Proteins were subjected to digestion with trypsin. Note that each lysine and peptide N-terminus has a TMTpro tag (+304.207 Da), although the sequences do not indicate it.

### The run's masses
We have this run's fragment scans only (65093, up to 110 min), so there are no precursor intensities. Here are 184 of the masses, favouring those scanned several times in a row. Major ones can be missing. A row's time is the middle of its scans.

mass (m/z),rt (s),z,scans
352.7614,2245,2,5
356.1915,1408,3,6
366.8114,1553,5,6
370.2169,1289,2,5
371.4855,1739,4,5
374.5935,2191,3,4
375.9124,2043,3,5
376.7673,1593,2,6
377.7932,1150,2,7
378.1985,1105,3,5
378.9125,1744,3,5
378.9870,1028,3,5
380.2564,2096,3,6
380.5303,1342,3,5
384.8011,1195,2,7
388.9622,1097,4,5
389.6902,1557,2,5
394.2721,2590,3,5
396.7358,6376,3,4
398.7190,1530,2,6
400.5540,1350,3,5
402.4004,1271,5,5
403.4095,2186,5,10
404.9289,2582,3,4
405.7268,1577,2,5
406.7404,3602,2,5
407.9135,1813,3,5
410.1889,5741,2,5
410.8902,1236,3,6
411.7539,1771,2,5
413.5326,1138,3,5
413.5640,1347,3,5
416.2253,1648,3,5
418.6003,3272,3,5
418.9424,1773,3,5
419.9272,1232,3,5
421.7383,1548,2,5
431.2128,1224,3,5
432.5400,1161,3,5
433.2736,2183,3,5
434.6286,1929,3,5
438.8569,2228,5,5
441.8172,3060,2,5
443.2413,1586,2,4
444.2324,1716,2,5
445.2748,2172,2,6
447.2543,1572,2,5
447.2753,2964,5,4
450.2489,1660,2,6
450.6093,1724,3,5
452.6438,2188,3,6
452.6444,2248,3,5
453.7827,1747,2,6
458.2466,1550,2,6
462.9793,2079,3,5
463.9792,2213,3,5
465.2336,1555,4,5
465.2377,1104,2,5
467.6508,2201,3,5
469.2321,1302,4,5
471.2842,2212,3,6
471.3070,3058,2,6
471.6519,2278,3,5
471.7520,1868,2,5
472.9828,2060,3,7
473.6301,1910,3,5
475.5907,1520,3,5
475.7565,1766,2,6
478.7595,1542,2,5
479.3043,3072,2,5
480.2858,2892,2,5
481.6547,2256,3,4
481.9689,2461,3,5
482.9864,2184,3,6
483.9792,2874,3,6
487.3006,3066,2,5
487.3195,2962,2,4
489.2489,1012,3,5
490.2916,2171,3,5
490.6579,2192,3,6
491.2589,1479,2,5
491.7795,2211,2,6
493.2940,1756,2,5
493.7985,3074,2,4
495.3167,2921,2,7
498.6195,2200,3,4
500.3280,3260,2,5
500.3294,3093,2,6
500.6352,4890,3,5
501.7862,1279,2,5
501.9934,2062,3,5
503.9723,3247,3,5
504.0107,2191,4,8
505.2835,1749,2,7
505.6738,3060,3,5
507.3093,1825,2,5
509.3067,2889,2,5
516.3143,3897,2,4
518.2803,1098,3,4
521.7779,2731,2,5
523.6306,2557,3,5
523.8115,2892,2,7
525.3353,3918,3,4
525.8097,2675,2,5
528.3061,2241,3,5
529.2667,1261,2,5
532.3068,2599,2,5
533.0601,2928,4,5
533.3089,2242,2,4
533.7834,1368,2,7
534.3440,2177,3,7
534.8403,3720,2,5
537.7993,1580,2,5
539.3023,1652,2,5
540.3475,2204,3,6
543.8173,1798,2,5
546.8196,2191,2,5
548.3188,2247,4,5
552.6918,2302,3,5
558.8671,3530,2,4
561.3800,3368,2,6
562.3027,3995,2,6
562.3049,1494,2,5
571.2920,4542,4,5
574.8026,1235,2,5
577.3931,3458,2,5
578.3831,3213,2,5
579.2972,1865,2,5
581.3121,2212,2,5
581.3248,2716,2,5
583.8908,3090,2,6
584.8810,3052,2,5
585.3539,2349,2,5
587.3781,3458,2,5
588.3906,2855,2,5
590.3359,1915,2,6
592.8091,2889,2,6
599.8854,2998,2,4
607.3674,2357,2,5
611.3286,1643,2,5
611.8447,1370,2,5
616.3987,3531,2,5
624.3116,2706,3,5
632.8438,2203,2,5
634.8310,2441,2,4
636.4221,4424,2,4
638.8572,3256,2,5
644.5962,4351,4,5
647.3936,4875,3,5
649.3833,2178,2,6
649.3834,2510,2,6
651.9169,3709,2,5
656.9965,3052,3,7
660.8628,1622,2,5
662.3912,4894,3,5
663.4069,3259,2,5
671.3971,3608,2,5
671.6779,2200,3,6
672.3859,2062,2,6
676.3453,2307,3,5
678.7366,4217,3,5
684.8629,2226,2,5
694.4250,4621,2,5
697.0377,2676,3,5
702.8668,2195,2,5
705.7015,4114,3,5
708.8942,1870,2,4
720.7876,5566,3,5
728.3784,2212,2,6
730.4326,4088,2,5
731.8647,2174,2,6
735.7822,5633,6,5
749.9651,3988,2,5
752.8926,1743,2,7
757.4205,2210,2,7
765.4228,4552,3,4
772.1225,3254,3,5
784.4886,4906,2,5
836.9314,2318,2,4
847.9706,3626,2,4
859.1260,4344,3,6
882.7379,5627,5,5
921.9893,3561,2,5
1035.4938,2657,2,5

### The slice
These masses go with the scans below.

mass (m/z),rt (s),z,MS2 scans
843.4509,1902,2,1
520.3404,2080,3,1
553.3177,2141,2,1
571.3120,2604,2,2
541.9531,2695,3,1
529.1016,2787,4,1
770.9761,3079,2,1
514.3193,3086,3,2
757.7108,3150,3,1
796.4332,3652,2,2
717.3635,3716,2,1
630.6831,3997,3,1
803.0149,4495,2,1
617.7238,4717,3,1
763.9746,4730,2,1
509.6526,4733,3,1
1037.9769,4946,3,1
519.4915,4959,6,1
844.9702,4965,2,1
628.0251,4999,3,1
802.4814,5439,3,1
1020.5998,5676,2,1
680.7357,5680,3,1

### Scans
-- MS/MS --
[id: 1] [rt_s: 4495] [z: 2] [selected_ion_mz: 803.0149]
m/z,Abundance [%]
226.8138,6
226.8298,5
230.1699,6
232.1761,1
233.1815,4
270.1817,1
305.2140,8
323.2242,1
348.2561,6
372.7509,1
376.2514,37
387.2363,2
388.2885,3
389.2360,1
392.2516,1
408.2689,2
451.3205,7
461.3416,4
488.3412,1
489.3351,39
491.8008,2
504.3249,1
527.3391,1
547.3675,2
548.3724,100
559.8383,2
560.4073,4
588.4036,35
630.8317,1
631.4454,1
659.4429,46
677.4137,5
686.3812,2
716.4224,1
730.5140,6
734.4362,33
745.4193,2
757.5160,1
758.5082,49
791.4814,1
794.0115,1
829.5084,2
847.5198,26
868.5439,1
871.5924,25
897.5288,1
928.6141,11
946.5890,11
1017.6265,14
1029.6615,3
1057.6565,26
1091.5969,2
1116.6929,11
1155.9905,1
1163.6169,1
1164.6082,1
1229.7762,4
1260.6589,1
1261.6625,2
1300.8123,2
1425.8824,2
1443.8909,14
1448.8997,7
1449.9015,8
Fragment annotation: 270.1817 = int(VAV), 305.2140 = whole tag, 348.2561 = a1, 376.2514 = b1, 451.3205 = y1, 461.3416 = a2, 489.3351 = b2, 548.3724 = y2, 560.4073 = a3, 588.4036 = b3, 631.4454 = a4, 659.4429 = b4, 677.4137 = y3, 716.4224 = y4-H2O, 730.5140 = a5, 734.4362 = y4, 758.5082 = b5, 794.0115 = precursor-H2O++, 829.5084 = y5-H2O, 847.5198 = y5, 871.5924 = b6, 928.6141 = b7, 946.5890 = y6, 1017.6265 = y7, 1029.6615 = a8, 1057.6565 = b8, 1116.6929 = y8, 1229.7762 = y9
Ranking:
1. AIVAVIGEPK (firm)

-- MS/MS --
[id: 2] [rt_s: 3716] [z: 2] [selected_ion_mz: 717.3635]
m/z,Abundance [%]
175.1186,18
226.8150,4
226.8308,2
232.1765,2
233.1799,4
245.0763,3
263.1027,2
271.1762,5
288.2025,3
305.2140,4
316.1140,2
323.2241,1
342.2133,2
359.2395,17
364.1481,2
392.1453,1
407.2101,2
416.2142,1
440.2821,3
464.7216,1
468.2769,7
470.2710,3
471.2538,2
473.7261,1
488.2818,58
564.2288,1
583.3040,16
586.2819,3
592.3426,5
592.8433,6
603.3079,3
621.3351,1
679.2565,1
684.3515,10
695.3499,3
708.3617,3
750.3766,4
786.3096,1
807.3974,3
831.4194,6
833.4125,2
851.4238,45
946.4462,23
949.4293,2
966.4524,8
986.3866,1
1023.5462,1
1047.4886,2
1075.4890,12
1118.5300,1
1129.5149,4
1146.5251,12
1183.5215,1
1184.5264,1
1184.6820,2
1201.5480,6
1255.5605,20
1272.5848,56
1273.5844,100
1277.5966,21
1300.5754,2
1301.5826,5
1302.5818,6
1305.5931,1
Fragment annotation: 175.1186 = y1, 245.0763 = int(DE), 263.1027 = int(FD), 271.1762 = y2-NH3, 288.2025 = y2, 305.2140 = whole tag, 316.1140 = int(DEA), 342.2133 = y3-NH3, 359.2395 = y3, 364.1481 = int(DTF), 392.1453 = int(FDE), 440.2821 = a1, 468.2769 = b1, 470.2710 = y4-H2O, 471.2538 = y4-NH3, 488.2818 = y4, 583.3040 = b2, 586.2819 = y5-NH3, 603.3079 = y5, 684.3515 = b3, 708.3617 = precursor-H2O++, 750.3766 = y6, 831.4194 = b4, 833.4125 = y7-H2O, 851.4238 = y7, 946.4462 = b5, 949.4293 = y8-NH3, 966.4524 = y8, 1047.4886 = a6, 1075.4890 = b6, 1118.5300 = a7, 1146.5251 = b7
Ranking:
1. YDTFDEAIR (firm)

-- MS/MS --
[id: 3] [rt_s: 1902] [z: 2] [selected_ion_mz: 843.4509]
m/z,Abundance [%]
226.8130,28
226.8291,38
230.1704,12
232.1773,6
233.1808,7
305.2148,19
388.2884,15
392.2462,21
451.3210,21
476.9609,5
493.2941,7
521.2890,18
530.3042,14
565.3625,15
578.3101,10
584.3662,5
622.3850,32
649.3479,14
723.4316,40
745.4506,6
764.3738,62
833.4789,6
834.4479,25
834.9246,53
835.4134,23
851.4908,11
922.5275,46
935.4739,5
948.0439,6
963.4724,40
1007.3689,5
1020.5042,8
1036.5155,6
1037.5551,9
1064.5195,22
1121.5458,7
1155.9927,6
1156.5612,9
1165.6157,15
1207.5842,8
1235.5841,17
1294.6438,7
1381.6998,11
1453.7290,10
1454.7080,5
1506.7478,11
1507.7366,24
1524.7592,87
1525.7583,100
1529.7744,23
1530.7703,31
Fragment annotation: 305.2148 = whole tag, 392.2462 = b1, 451.3210 = y1, 493.2941 = a2, 521.2890 = b2, 565.3625 = y2, 578.3101 = b3, 622.3850 = y3, 649.3479 = b4, 723.4316 = y4, 764.3738 = b5, 833.4789 = y5-H2O, 834.4479 = precursor-H2O++, 835.4134 = b6, 851.4908 = y5, 922.5275 = y6, 935.4739 = a7, 963.4724 = b7, 1037.5551 = y7, 1064.5195 = b8, 1121.5458 = b9, 1165.6157 = y9, 1207.5842 = a10, 1235.5841 = b10
Ranking:
1. SEGADAQTGNK (firm)

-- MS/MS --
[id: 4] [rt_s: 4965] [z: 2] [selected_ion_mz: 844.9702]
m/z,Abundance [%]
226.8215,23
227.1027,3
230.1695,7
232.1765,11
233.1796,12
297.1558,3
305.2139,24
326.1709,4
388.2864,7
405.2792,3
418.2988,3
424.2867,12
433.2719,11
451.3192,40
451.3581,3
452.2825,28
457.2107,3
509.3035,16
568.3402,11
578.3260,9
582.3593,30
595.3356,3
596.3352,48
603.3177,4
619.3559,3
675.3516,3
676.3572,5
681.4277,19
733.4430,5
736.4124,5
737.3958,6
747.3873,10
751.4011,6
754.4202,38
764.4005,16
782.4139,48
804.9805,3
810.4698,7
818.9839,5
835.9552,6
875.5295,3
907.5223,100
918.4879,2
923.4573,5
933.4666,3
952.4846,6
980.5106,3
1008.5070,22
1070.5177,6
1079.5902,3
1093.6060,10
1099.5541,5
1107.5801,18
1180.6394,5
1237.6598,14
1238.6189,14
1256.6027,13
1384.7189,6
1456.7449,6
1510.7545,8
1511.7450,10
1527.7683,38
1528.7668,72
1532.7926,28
Fragment annotation: 227.1027 = int(PE), 305.2139 = whole tag, 326.1709 = int(PEV), 424.2867 = a1, 451.3192 = y1, 452.2825 = b1, 457.2107 = int(PEVM), 509.3035 = b2, 568.3402 = a3, 578.3260 = b3-H2O, 582.3593 = y2, 596.3352 = b3, 681.4277 = y3, 754.4202 = a4, 764.4005 = b4-H2O, 782.4139 = b4, 810.4698 = y4, 835.9552 = precursor-H2O++, 907.5223 = y5, 980.5106 = a6, 1008.5070 = b6, 1079.5902 = a7, 1093.6060 = y6, 1107.5801 = b7, 1180.6394 = y7, 1237.6598 = y8, 1238.6189 = b8
Ranking:
1. FGSWPEVMK (firm)
Further peaks fit a co-eluting peptide: QWFGEFISQSR [z=2] - 619.3559 = b2, 737.3958 = y6, 923.4573 = y8, 952.4846 = b5, 1070.5177 = y9, 1099.5541 = b6, 1256.6027 = y10

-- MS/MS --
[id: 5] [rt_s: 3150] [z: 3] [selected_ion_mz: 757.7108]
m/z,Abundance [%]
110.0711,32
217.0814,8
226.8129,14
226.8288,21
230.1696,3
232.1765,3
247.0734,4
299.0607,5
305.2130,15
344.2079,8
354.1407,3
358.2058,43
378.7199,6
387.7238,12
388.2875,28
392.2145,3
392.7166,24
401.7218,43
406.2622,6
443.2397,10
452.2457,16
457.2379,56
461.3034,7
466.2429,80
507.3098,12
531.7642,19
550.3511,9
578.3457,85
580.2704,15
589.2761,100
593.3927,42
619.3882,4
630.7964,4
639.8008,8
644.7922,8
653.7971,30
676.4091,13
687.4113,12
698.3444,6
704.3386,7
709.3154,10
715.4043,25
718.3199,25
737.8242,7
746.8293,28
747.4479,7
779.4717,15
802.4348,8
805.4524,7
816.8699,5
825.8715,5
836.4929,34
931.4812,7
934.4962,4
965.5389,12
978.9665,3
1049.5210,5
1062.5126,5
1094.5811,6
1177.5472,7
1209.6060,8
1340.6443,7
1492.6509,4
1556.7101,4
Fragment annotation: 110.0711 = imm(H), 217.0814 = int(SE), 247.0734 = int(MD), 305.2130 = whole tag, 354.1407 = int(HSE), 358.2058 = b4++, 392.7166 = b5-H2O++, 401.7218 = b5++, 406.2622 = b1, 457.2379 = b6-H2O++, 466.2429 = b6++, 507.3098 = b2, 531.7642 = b7++, 550.3511 = a3, 578.3457 = b3, 580.2704 = b8-H2O++, 589.2761 = b8++, 593.3927 = y3, 619.3882 = int(WK), 644.7922 = b9-H2O++, 653.7971 = b9++, 676.4091 = int(GWK), 687.4113 = a4, 709.3154 = b10-H2O++, 715.4043 = b4, 718.3199 = b10++, 737.8242 = b11-H2O++, 746.8293 = b11++, 747.4479 = int(GWKA), 779.4717 = y4, 802.4348 = b5, 805.4524 = int(EGWK), 836.4929 = y5, 931.4812 = b6, 965.5389 = y6, 1062.5126 = b7, 1094.5811 = y7, 1177.5472 = b8, 1209.6060 = y8, 1340.6443 = y9, 1492.6509 = b11, 1556.7101 = y11
Ranking:
1. TTAHSEMDEEGWKAA (firm)

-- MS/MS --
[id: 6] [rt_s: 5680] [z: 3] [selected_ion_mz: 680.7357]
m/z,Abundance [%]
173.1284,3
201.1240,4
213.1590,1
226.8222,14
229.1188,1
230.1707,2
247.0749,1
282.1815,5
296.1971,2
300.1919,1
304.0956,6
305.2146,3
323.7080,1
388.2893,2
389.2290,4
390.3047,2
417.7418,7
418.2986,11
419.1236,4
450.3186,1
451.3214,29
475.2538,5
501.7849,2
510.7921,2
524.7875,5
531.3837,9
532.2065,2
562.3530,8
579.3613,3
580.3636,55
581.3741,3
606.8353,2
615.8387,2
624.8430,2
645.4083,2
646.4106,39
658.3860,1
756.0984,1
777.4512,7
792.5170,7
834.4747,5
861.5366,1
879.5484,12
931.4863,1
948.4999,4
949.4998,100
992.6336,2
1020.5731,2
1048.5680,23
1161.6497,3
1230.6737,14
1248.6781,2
Fragment annotation: 173.1284 = int(LS-CO), 201.1240 = int(LS), 213.1590 = int(VL), 229.1188 = int(LD), 247.0749 = int(DM), 282.1815 = int(VLS-H2O), 300.1919 = int(VLS), 304.0956 = int(DMG), 305.2146 = whole tag, 390.3047 = a1, 418.2986 = b1, 419.1236 = int(DMGD), 451.3214 = y1, 531.3837 = b2, 562.3530 = y2-H2O, 580.3636 = y2, 646.4106 = b3, 777.4512 = b4, 792.5170 = y4, 834.4747 = b5, 861.5366 = y5-H2O, 879.5484 = y5, 931.4863 = b6-H2O, 949.4998 = b6, 992.6336 = y6, 1020.5731 = a7, 1048.5680 = b7, 1161.6497 = b8, 1230.6737 = b9-H2O, 1248.6781 = b9
Ranking:
1. ILDMGDVLSLVEK (firm)

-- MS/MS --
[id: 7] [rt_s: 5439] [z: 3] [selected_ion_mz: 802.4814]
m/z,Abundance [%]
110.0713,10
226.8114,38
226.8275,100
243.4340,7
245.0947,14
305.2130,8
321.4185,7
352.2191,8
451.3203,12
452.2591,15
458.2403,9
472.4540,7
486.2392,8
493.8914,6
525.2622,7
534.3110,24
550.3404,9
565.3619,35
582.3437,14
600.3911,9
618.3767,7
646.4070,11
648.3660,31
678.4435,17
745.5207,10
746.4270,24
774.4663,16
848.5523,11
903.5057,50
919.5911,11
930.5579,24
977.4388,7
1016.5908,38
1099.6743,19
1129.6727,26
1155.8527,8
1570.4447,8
Fragment annotation: 305.2130 = whole tag, 451.3203 = y1, 486.2392 = int(PM(+15.99)AGL), 550.3404 = y8-CH4SO++, 565.3619 = y2, 582.3437 = y8++, 646.4070 = b3, 678.4435 = y3, 774.4663 = b5, 848.5523 = y5, 903.5057 = b6, 919.5911 = y6, 1016.5908 = b7, 1099.6743 = y8-CH4SO, 1129.6727 = b8
Ranking:
1. IIDGAELLIPM(+15.99)AGLINK (firm)

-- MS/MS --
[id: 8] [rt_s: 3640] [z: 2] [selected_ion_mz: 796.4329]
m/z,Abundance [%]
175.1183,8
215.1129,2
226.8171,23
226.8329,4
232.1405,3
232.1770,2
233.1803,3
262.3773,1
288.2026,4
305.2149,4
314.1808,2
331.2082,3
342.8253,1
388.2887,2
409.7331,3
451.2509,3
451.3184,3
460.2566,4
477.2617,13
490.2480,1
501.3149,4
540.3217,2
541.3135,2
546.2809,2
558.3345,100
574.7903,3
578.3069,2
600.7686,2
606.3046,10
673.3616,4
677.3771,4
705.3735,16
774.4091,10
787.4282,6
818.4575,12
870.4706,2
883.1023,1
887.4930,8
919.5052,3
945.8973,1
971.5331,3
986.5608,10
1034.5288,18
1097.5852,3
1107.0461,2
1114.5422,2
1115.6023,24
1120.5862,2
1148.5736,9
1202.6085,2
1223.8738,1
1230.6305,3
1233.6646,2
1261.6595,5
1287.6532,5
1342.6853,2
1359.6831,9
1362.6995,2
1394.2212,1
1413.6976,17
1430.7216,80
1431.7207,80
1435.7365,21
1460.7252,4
Fragment annotation: 175.1183 = y1, 215.1129 = y2-NH3, 232.1405 = y2, 305.2149 = whole tag, 314.1808 = y3-NH3, 331.2082 = y3, 477.2617 = b2, 501.3149 = y5, 541.3135 = y6-NH3, 558.3345 = y6, 578.3069 = a3, 606.3046 = b3, 673.3616 = y7, 677.3771 = a4, 705.3735 = b4, 774.4091 = y8, 787.4282 = precursor-H2O++, 818.4575 = b5, 870.4706 = y9-NH3, 887.4930 = y9, 919.5052 = b6, 986.5608 = y10, 1034.5288 = b7, 1097.5852 = y11-H2O, 1115.6023 = y11, 1120.5862 = a9, 1148.5736 = b9, 1230.6305 = y12, 1233.6646 = a10, 1261.6595 = b10
Ranking:
1. GDEVLTN(+0.98)GGLVGR (firm)

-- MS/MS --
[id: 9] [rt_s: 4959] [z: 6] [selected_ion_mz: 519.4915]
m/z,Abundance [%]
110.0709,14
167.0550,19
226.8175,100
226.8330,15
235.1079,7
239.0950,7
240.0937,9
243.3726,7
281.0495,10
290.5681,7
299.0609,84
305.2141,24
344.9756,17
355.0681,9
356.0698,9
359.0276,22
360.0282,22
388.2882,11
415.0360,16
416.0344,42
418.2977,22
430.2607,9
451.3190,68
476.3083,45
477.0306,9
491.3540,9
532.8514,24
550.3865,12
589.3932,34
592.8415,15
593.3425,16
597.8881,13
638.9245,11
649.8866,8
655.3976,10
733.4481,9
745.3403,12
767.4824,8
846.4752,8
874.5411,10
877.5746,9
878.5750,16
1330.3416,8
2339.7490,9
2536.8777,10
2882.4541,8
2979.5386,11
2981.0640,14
Fragment annotation: 305.2141 = whole tag, 451.3190 = y1, 476.3083 = b3++, 532.8514 = b4++, 550.3865 = y2, 589.3932 = b5++, 597.8881 = y5++, 638.9245 = b6++, 655.3976 = y6++, 733.4481 = y8++, 767.4824 = b8++
Ranking:
1. VKDIIVEQLGVDPDKVK (firm)

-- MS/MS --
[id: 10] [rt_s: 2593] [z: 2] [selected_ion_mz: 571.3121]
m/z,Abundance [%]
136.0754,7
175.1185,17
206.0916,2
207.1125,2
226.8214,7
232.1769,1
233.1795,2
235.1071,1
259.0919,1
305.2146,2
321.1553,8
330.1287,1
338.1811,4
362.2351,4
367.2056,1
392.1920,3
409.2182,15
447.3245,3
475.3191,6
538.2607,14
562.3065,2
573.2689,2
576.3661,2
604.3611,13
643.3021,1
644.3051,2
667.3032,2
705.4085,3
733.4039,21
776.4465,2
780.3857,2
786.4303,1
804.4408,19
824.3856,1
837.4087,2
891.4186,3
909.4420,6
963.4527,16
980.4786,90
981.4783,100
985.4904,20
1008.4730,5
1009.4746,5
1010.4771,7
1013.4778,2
Fragment annotation: 136.0754 = imm(Y), 175.1185 = y1, 305.2146 = whole tag, 321.1553 = y2-NH3, 330.1287 = int(EEA), 338.1811 = y2, 362.2351 = b1, 392.1920 = y3-NH3, 409.2182 = y3, 447.3245 = a2, 475.3191 = b2, 538.2607 = y4, 562.3065 = precursor-H2O++, 576.3661 = a3, 604.3611 = b3, 667.3032 = y5, 705.4085 = a4, 733.4039 = b4, 776.4465 = a5, 780.3857 = y6, 786.4303 = b5-H2O, 804.4408 = b5
Ranking:
1. GIEEAYR (firm)

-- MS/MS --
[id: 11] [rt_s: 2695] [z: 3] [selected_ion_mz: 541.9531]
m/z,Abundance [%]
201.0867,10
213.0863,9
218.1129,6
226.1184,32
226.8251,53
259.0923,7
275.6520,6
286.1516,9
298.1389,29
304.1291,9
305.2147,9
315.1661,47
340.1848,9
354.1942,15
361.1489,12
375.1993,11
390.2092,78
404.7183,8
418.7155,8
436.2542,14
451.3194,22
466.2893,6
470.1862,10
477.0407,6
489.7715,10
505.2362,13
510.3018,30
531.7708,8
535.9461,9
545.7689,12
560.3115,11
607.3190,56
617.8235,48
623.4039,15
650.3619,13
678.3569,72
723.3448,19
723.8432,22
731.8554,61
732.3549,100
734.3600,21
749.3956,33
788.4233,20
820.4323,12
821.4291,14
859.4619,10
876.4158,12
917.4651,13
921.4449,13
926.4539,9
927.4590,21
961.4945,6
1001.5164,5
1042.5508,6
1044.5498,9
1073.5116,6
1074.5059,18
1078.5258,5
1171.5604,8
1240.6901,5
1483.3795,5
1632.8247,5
Fragment annotation: 286.1516 = y2-NH3, 305.2147 = whole tag, 354.1942 = b3++, 390.2092 = y3, 418.7155 = b4++, 436.2542 = b1, 505.2362 = y4, 535.9461 = precursor-H2O+++, 560.3115 = b7++, 617.8235 = b8++, 788.4233 = y7, 876.4158 = b5-NH3, 917.4651 = y8, 1171.5604 = y10-NH3
Ranking:
1. MRDEGLIDSQR (firm)

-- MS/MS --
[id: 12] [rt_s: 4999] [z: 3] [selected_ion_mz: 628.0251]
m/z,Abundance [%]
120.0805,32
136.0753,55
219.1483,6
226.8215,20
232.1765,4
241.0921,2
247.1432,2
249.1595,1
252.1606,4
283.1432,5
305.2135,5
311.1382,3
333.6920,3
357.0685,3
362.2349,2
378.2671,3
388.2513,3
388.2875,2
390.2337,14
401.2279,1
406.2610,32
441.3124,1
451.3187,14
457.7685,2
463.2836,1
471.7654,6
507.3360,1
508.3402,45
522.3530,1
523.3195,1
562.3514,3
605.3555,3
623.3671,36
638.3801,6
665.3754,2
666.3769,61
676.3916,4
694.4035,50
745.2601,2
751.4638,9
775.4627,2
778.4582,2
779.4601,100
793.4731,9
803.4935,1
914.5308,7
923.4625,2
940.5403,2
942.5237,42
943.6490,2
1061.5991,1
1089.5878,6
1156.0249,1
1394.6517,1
Fragment annotation: 120.0805 = imm(F), 136.0753 = imm(Y), 219.1483 = int(FV-CO), 247.1432 = int(FV), 283.1432 = int(YF-CO), 305.2135 = whole tag, 311.1382 = int(YF), 378.2671 = a1, 406.2610 = b1, 451.3187 = y1, 508.3402 = y2, 605.3555 = y3-H2O, 623.3671 = y3, 638.3801 = a3, 666.3769 = b3, 676.3916 = y4-H2O, 694.4035 = y4, 751.4638 = a4, 775.4627 = y5-H2O, 779.4601 = b4, 793.4731 = y5, 914.5308 = a5, 940.5403 = y6, 942.5237 = b5, 1061.5991 = a6, 1089.5878 = b6
Ranking:
1. TPYLYFVADGK (firm)

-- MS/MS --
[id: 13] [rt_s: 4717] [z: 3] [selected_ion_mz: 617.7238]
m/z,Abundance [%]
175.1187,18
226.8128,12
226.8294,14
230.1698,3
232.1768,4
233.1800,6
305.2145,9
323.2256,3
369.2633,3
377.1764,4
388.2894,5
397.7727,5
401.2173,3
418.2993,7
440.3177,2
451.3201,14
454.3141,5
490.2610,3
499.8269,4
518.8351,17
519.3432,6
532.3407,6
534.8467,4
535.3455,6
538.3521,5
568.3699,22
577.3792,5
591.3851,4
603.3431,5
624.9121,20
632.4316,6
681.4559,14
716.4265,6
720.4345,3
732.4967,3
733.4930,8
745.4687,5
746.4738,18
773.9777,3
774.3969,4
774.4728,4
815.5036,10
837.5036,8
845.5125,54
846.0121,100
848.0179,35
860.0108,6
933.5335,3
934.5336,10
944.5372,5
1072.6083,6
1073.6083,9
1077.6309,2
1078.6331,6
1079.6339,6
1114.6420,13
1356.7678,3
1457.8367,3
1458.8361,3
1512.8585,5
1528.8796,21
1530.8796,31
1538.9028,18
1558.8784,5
Fragment annotation: 175.1187 = y1, 305.2145 = whole tag, 369.2633 = b1++, 377.1764 = y3, 397.7727 = b2++, 454.3141 = b3++, 490.2610 = y4, 518.8351 = b4++, 568.3699 = b5++, 603.3431 = y5, 624.9121 = b6++, 681.4559 = b7++, 716.4265 = y6, 815.5036 = y7, 944.5372 = y8, 1114.6420 = y10
Ranking:
1. KGIEVLLLSDR (firm)

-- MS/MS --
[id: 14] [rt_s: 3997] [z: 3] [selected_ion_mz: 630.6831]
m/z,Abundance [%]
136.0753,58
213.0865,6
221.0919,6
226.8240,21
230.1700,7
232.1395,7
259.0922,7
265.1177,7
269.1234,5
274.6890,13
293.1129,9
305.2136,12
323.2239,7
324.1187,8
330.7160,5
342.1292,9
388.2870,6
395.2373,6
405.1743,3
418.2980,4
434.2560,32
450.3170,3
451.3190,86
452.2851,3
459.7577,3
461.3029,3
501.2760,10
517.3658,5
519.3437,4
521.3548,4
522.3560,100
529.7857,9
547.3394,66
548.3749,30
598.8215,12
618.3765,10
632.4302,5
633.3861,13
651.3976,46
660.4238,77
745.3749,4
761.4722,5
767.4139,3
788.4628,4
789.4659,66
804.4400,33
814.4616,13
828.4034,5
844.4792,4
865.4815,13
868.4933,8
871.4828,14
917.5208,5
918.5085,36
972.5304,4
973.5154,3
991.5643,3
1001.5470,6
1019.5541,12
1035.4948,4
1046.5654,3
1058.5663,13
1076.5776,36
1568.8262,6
Fragment annotation: 136.0753 = imm(Y), 221.0919 = int(GY), 259.0922 = int(EE), 265.1177 = int(YE-CO), 293.1129 = int(YE), 305.2136 = whole tag, 434.2560 = b1, 451.3190 = y1, 519.3437 = a2, 522.3560 = y2, 547.3394 = b2, 632.4302 = a3, 633.3861 = y3-H2O, 651.3976 = y3, 660.4238 = b3, 761.4722 = a4, 789.4659 = b4, 814.4616 = y4, 871.4828 = y5, 918.5085 = b5, 972.5304 = y6, 991.5643 = a6, 1001.5470 = b6-H2O, 1019.5541 = b6, 1058.5663 = b7-H2O, 1076.5776 = b7
Ranking:
1. ELLEETGYEAK (firm)

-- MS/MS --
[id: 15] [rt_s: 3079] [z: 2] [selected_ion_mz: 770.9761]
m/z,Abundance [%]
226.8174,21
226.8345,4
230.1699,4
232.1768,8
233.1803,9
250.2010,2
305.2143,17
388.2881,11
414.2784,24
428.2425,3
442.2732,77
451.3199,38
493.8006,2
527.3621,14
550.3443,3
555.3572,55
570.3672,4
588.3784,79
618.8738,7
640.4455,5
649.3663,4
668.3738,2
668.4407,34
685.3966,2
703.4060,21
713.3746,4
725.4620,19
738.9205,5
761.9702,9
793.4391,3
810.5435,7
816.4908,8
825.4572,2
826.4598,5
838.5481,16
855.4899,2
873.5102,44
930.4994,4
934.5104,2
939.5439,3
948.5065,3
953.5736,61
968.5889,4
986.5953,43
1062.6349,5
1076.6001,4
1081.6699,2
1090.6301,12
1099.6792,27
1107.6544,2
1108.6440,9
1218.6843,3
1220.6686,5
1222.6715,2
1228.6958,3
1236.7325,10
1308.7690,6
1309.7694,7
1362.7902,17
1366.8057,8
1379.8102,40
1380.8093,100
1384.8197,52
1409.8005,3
Fragment annotation: 305.2143 = whole tag, 414.2784 = a1, 442.2732 = b1, 451.3199 = y1, 493.8006 = y6++, 527.3621 = a2, 550.3443 = y7++, 555.3572 = b2, 570.3672 = y2-H2O, 588.3784 = y2, 640.4455 = a3, 668.4407 = b3, 685.3966 = y3-H2O, 703.4060 = y3, 725.4620 = b4, 761.9702 = precursor-H2O++, 816.4908 = y4, 838.5481 = b5, 873.5102 = y5, 953.5736 = b6, 968.5889 = y6-H2O, 986.5953 = y6, 1062.6349 = a7, 1081.6699 = y7-H2O, 1090.6301 = b7, 1099.6792 = y7
Ranking:
1. HILGLDHK (firm)

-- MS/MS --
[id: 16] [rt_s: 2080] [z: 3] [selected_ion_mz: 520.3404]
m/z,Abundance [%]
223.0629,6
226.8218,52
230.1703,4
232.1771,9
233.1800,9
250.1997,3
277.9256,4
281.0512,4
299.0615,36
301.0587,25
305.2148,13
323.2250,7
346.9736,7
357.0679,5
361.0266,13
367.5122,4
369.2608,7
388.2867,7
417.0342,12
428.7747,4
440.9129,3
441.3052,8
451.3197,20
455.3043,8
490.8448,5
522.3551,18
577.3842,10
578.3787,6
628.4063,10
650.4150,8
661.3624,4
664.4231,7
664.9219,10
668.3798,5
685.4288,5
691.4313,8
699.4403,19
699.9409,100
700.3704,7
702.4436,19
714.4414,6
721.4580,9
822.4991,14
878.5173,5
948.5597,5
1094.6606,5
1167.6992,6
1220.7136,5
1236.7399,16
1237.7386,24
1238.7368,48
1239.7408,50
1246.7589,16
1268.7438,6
Fragment annotation: 305.2148 = whole tag, 369.2608 = b1++, 451.3197 = y1, 455.3043 = b3++, 522.3551 = y2, 650.4150 = y4, 721.4580 = y5, 822.4991 = y6
Ranking:
1. KTAGAAK (good)

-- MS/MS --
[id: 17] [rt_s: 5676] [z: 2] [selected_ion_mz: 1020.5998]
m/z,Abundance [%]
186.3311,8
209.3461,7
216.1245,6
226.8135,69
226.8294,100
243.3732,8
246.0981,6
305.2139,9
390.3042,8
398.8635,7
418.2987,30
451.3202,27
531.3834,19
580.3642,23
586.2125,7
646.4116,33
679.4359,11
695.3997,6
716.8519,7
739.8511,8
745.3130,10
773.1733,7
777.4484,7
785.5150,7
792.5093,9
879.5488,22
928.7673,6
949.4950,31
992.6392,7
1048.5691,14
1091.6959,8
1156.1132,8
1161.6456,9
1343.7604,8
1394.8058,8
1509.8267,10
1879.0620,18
Same neutral mass as scan 6, in a different charge state and at about the same time. The peaks in common include scan 6's b6, b7, b8, y1, y2, y4, y5 and y6.
Fragment annotation: 305.2139 = whole tag, 390.3042 = a1, 418.2987 = b1, 451.3202 = y1, 531.3834 = b2, 580.3642 = y2, 646.4116 = b3, 679.4359 = y3, 777.4484 = b4, 792.5093 = y4, 879.5488 = y5, 949.4950 = b6, 992.6392 = y6, 1048.5691 = b7, 1091.6959 = y7, 1161.6456 = b8, 1343.7604 = b10-H2O, 1394.8058 = y10, 1509.8267 = y11
Ranking:
1. ILDMGDVLSLVEK (firm)

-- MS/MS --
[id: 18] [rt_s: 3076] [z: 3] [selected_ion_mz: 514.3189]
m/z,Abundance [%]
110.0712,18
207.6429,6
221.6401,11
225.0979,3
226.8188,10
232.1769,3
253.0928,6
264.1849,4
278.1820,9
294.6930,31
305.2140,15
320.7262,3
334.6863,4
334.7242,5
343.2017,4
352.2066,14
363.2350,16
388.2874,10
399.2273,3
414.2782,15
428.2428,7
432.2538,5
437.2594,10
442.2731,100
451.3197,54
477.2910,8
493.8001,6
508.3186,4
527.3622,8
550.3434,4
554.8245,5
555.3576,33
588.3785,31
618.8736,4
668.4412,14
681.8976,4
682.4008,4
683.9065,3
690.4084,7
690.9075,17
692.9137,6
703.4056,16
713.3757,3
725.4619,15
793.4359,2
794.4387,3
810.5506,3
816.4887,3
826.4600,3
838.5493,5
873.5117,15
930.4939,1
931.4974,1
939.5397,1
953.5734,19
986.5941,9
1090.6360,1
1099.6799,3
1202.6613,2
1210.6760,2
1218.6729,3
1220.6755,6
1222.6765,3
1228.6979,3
The same neutral mass as scan 15, in a different charge state and at about the same time. Shared peaks include that scan's y2, y3, y4, y5, y6, y6++, y7 and y7++.
Fragment annotation: 110.0712 = imm(H), 221.6401 = b1++, 225.0979 = int(DH-CO), 253.0928 = int(DH), 278.1820 = b2++, 294.6930 = y2++, 305.2140 = whole tag, 334.7242 = b3++, 343.2017 = y3-H2O++, 352.2066 = y3++, 363.2350 = b4++, 414.2782 = a1, 437.2594 = y5++, 442.2731 = b1, 451.3197 = y1, 477.2910 = b6++, 493.8001 = y6++, 508.3186 = precursor-H2O+++, 527.3622 = a2, 550.3434 = y7++, 555.3576 = b2, 588.3785 = y2, 668.4412 = b3, 703.4056 = y3, 725.4619 = b4, 810.5506 = a5, 816.4887 = y4, 838.5493 = b5, 873.5117 = y5, 953.5734 = b6, 986.5941 = y6, 1090.6360 = b7, 1099.6799 = y7
Ranking:
1. HILGLDHK (firm)

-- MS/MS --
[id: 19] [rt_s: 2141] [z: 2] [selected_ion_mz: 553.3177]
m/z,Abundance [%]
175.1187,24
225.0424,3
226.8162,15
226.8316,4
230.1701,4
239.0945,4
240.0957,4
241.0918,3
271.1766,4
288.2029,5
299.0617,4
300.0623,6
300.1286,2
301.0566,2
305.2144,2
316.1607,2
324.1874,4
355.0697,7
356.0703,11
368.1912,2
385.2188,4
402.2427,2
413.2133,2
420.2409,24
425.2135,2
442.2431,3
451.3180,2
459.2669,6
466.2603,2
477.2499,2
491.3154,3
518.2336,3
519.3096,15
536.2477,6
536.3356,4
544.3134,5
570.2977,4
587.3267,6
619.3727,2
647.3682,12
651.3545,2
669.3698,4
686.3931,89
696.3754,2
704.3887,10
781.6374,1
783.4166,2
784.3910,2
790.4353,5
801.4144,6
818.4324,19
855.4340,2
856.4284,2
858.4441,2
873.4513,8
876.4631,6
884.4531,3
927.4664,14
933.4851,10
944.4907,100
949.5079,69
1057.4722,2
Fragment annotation: 175.1187 = y1, 271.1766 = y2-NH3, 288.2029 = y2, 300.1286 = int(QGN), 305.2144 = whole tag, 385.2188 = y3-NH3, 402.2427 = y3, 413.2133 = int(QGNL), 420.2409 = b1, 442.2431 = y4-NH3, 459.2669 = y4, 491.3154 = a2, 519.3096 = b2, 544.3134 = precursor-H2O++, 570.2977 = y5-NH3, 587.3267 = y5, 619.3727 = a3, 647.3682 = b3, 669.3698 = y6-NH3, 686.3931 = y6, 704.3887 = b4, 790.4353 = a5, 818.4324 = b5
Ranking:
1. DVQGNLR (firm)

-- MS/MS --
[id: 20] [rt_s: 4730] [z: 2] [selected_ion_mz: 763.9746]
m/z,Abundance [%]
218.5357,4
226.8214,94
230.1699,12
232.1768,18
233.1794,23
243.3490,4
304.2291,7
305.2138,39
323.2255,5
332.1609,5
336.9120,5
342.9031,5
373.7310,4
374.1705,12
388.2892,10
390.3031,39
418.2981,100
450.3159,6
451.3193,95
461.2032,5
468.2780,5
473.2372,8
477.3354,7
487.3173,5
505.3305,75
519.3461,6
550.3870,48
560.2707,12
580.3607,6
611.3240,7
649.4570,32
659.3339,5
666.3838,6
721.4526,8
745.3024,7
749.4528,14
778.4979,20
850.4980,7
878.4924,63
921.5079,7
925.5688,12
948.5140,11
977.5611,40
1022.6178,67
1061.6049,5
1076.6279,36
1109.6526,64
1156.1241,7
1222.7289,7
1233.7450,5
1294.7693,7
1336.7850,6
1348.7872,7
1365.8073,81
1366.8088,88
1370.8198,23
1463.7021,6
Fragment annotation: 305.2138 = whole tag, 332.1609 = int(SPF), 374.1705 = int(PFE), 390.3031 = a1, 418.2981 = b1, 451.3193 = y1, 461.2032 = int(SPFE), 473.2372 = int(PFEV), 477.3354 = a2, 487.3173 = b2-H2O, 505.3305 = b2, 550.3870 = y2, 649.4570 = y3, 721.4526 = a4, 749.4528 = b4, 778.4979 = y4, 850.4980 = a5, 878.4924 = b5, 925.5688 = y5, 977.5611 = b6, 1022.6178 = y6, 1076.6279 = b7, 1109.6526 = y7
Ranking:
1. ISPFEVVK (firm)

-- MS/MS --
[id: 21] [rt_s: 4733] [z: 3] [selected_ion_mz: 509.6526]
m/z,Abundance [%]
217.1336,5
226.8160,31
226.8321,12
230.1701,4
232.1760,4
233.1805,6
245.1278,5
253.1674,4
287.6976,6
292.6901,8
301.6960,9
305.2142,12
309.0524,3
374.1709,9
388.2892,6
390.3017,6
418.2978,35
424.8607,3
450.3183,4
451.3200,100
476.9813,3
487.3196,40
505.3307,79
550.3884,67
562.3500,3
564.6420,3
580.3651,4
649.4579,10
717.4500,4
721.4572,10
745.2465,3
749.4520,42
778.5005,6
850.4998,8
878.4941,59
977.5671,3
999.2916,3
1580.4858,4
The same neutral mass as scan 20, at another charge and at about the same time. The peaks in common include scan 20's b2, b4, b5, b6, y1, y2, y3 and y4.
Fragment annotation: 217.1336 = int(PF-CO), 245.1278 = int(PF), 305.2142 = whole tag, 374.1709 = int(PFE), 390.3017 = a1, 418.2978 = b1, 451.3200 = y1, 487.3196 = b2-H2O, 505.3307 = b2, 550.3884 = y2, 649.4579 = y3, 721.4572 = a4, 749.4520 = b4, 778.5005 = y4, 850.4998 = a5, 878.4941 = b5, 977.5671 = b6
Ranking:
1. ISPFEVVK (firm)

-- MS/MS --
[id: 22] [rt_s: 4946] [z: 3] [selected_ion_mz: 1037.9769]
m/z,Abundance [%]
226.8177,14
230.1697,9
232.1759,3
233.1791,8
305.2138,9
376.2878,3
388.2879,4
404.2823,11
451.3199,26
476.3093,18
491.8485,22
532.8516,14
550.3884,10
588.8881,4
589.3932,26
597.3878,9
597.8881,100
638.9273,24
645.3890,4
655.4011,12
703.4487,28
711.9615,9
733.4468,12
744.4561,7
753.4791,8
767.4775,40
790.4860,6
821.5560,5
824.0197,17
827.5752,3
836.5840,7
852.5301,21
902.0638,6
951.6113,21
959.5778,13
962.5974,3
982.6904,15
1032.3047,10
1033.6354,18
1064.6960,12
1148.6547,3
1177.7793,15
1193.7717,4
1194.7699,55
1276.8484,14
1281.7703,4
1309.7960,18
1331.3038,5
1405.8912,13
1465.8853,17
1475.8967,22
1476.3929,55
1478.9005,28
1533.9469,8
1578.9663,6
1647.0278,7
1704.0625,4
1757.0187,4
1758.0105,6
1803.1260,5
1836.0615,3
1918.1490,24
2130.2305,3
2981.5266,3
Same neutral mass as scan 9, at another charge and at about the same time. Recurring here: that scan's b5++, b6++, b8++, y1, y2, y5++, y6++ and y8++.
Fragment annotation: 305.2138 = whole tag, 376.2878 = a1, 404.2823 = b1, 451.3199 = y1, 476.3093 = b3++, 491.8485 = y3++, 532.8516 = b4++, 550.3884 = y2, 588.8881 = y5-H2O++, 589.3932 = b5++, 597.8881 = y5++, 638.9273 = b6++, 645.3890 = int(PDK), 655.4011 = y6++, 703.4487 = b7++, 733.4468 = y8++, 744.4561 = int(PDKV), 767.4775 = b8++, 824.0197 = b9++, 836.5840 = b2, 852.5301 = b10++, 902.0638 = b11++, 951.6113 = b3, 959.5778 = b12++, 982.6904 = y3, 1032.3047 = precursor-NH3+++, 1064.6960 = b4, 1177.7793 = b5, 1194.7699 = y5, 1276.8484 = b6, 1281.7703 = b15++, 1309.7960 = y6, 1331.3038 = b16++, 1405.8912 = b7, 1465.8853 = y8, 1533.9469 = b8, 1578.9663 = y9, 1647.0278 = b9, 1704.0625 = b10, 1803.1260 = b11, 1836.0615 = y11, 1918.1490 = b12, 2130.2305 = b14
Ranking:
1. VKDIIVEQLGVDPDKVK (firm)

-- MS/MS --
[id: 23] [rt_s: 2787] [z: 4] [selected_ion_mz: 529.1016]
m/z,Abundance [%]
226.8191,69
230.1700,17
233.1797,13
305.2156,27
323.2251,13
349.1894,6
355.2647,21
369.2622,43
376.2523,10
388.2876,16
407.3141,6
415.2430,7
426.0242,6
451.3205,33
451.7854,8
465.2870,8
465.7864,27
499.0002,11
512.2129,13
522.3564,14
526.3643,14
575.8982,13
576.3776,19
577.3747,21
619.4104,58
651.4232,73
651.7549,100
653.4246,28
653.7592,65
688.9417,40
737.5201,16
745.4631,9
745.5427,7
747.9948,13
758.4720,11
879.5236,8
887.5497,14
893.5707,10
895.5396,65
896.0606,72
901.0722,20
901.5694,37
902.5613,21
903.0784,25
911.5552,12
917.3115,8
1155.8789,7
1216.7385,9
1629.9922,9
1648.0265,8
Fragment annotation: 305.2156 = whole tag, 369.2622 = b1++, 451.3205 = y1, 499.0002 = b5+++, 522.3564 = y2, 526.3643 = y4++, 575.8982 = y5++, 619.4104 = y3, 688.9417 = y7++, 737.5201 = b1, 747.9948 = b5++, 758.4720 = int(PEVK)
Ranking:
1. KPEVKPAK (firm)

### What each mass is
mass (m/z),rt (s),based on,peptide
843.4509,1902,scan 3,SEGADAQTGNK
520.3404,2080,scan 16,KTAGAAK
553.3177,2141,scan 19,DVQGNLR
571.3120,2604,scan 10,GIEEAYR
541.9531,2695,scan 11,MRDEGLIDSQR
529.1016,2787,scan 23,KPEVKPAK
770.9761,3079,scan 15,HILGLDHK
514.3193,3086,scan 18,HILGLDHK
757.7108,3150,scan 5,TTAHSEMDEEGWKAA
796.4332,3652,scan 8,GDEVLTN(+0.98)GGLVGR
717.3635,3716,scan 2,YDTFDEAIR
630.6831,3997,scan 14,ELLEETGYEAK
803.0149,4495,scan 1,AIVAVIGEPK
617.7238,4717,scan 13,KGIEVLLLSDR
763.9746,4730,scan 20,ISPFEVVK
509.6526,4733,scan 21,ISPFEVVK
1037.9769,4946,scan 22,VKDIIVEQLGVDPDKVK
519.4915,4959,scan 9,VKDIIVEQLGVDPDKVK
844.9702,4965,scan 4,FGSWPEVMK
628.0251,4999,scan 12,TPYLYFVADGK
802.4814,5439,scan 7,IIDGAELLIPM(+15.99)AGLINK
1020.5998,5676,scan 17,ILDMGDVLSLVEK
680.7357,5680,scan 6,ILDMGDVLSLVEK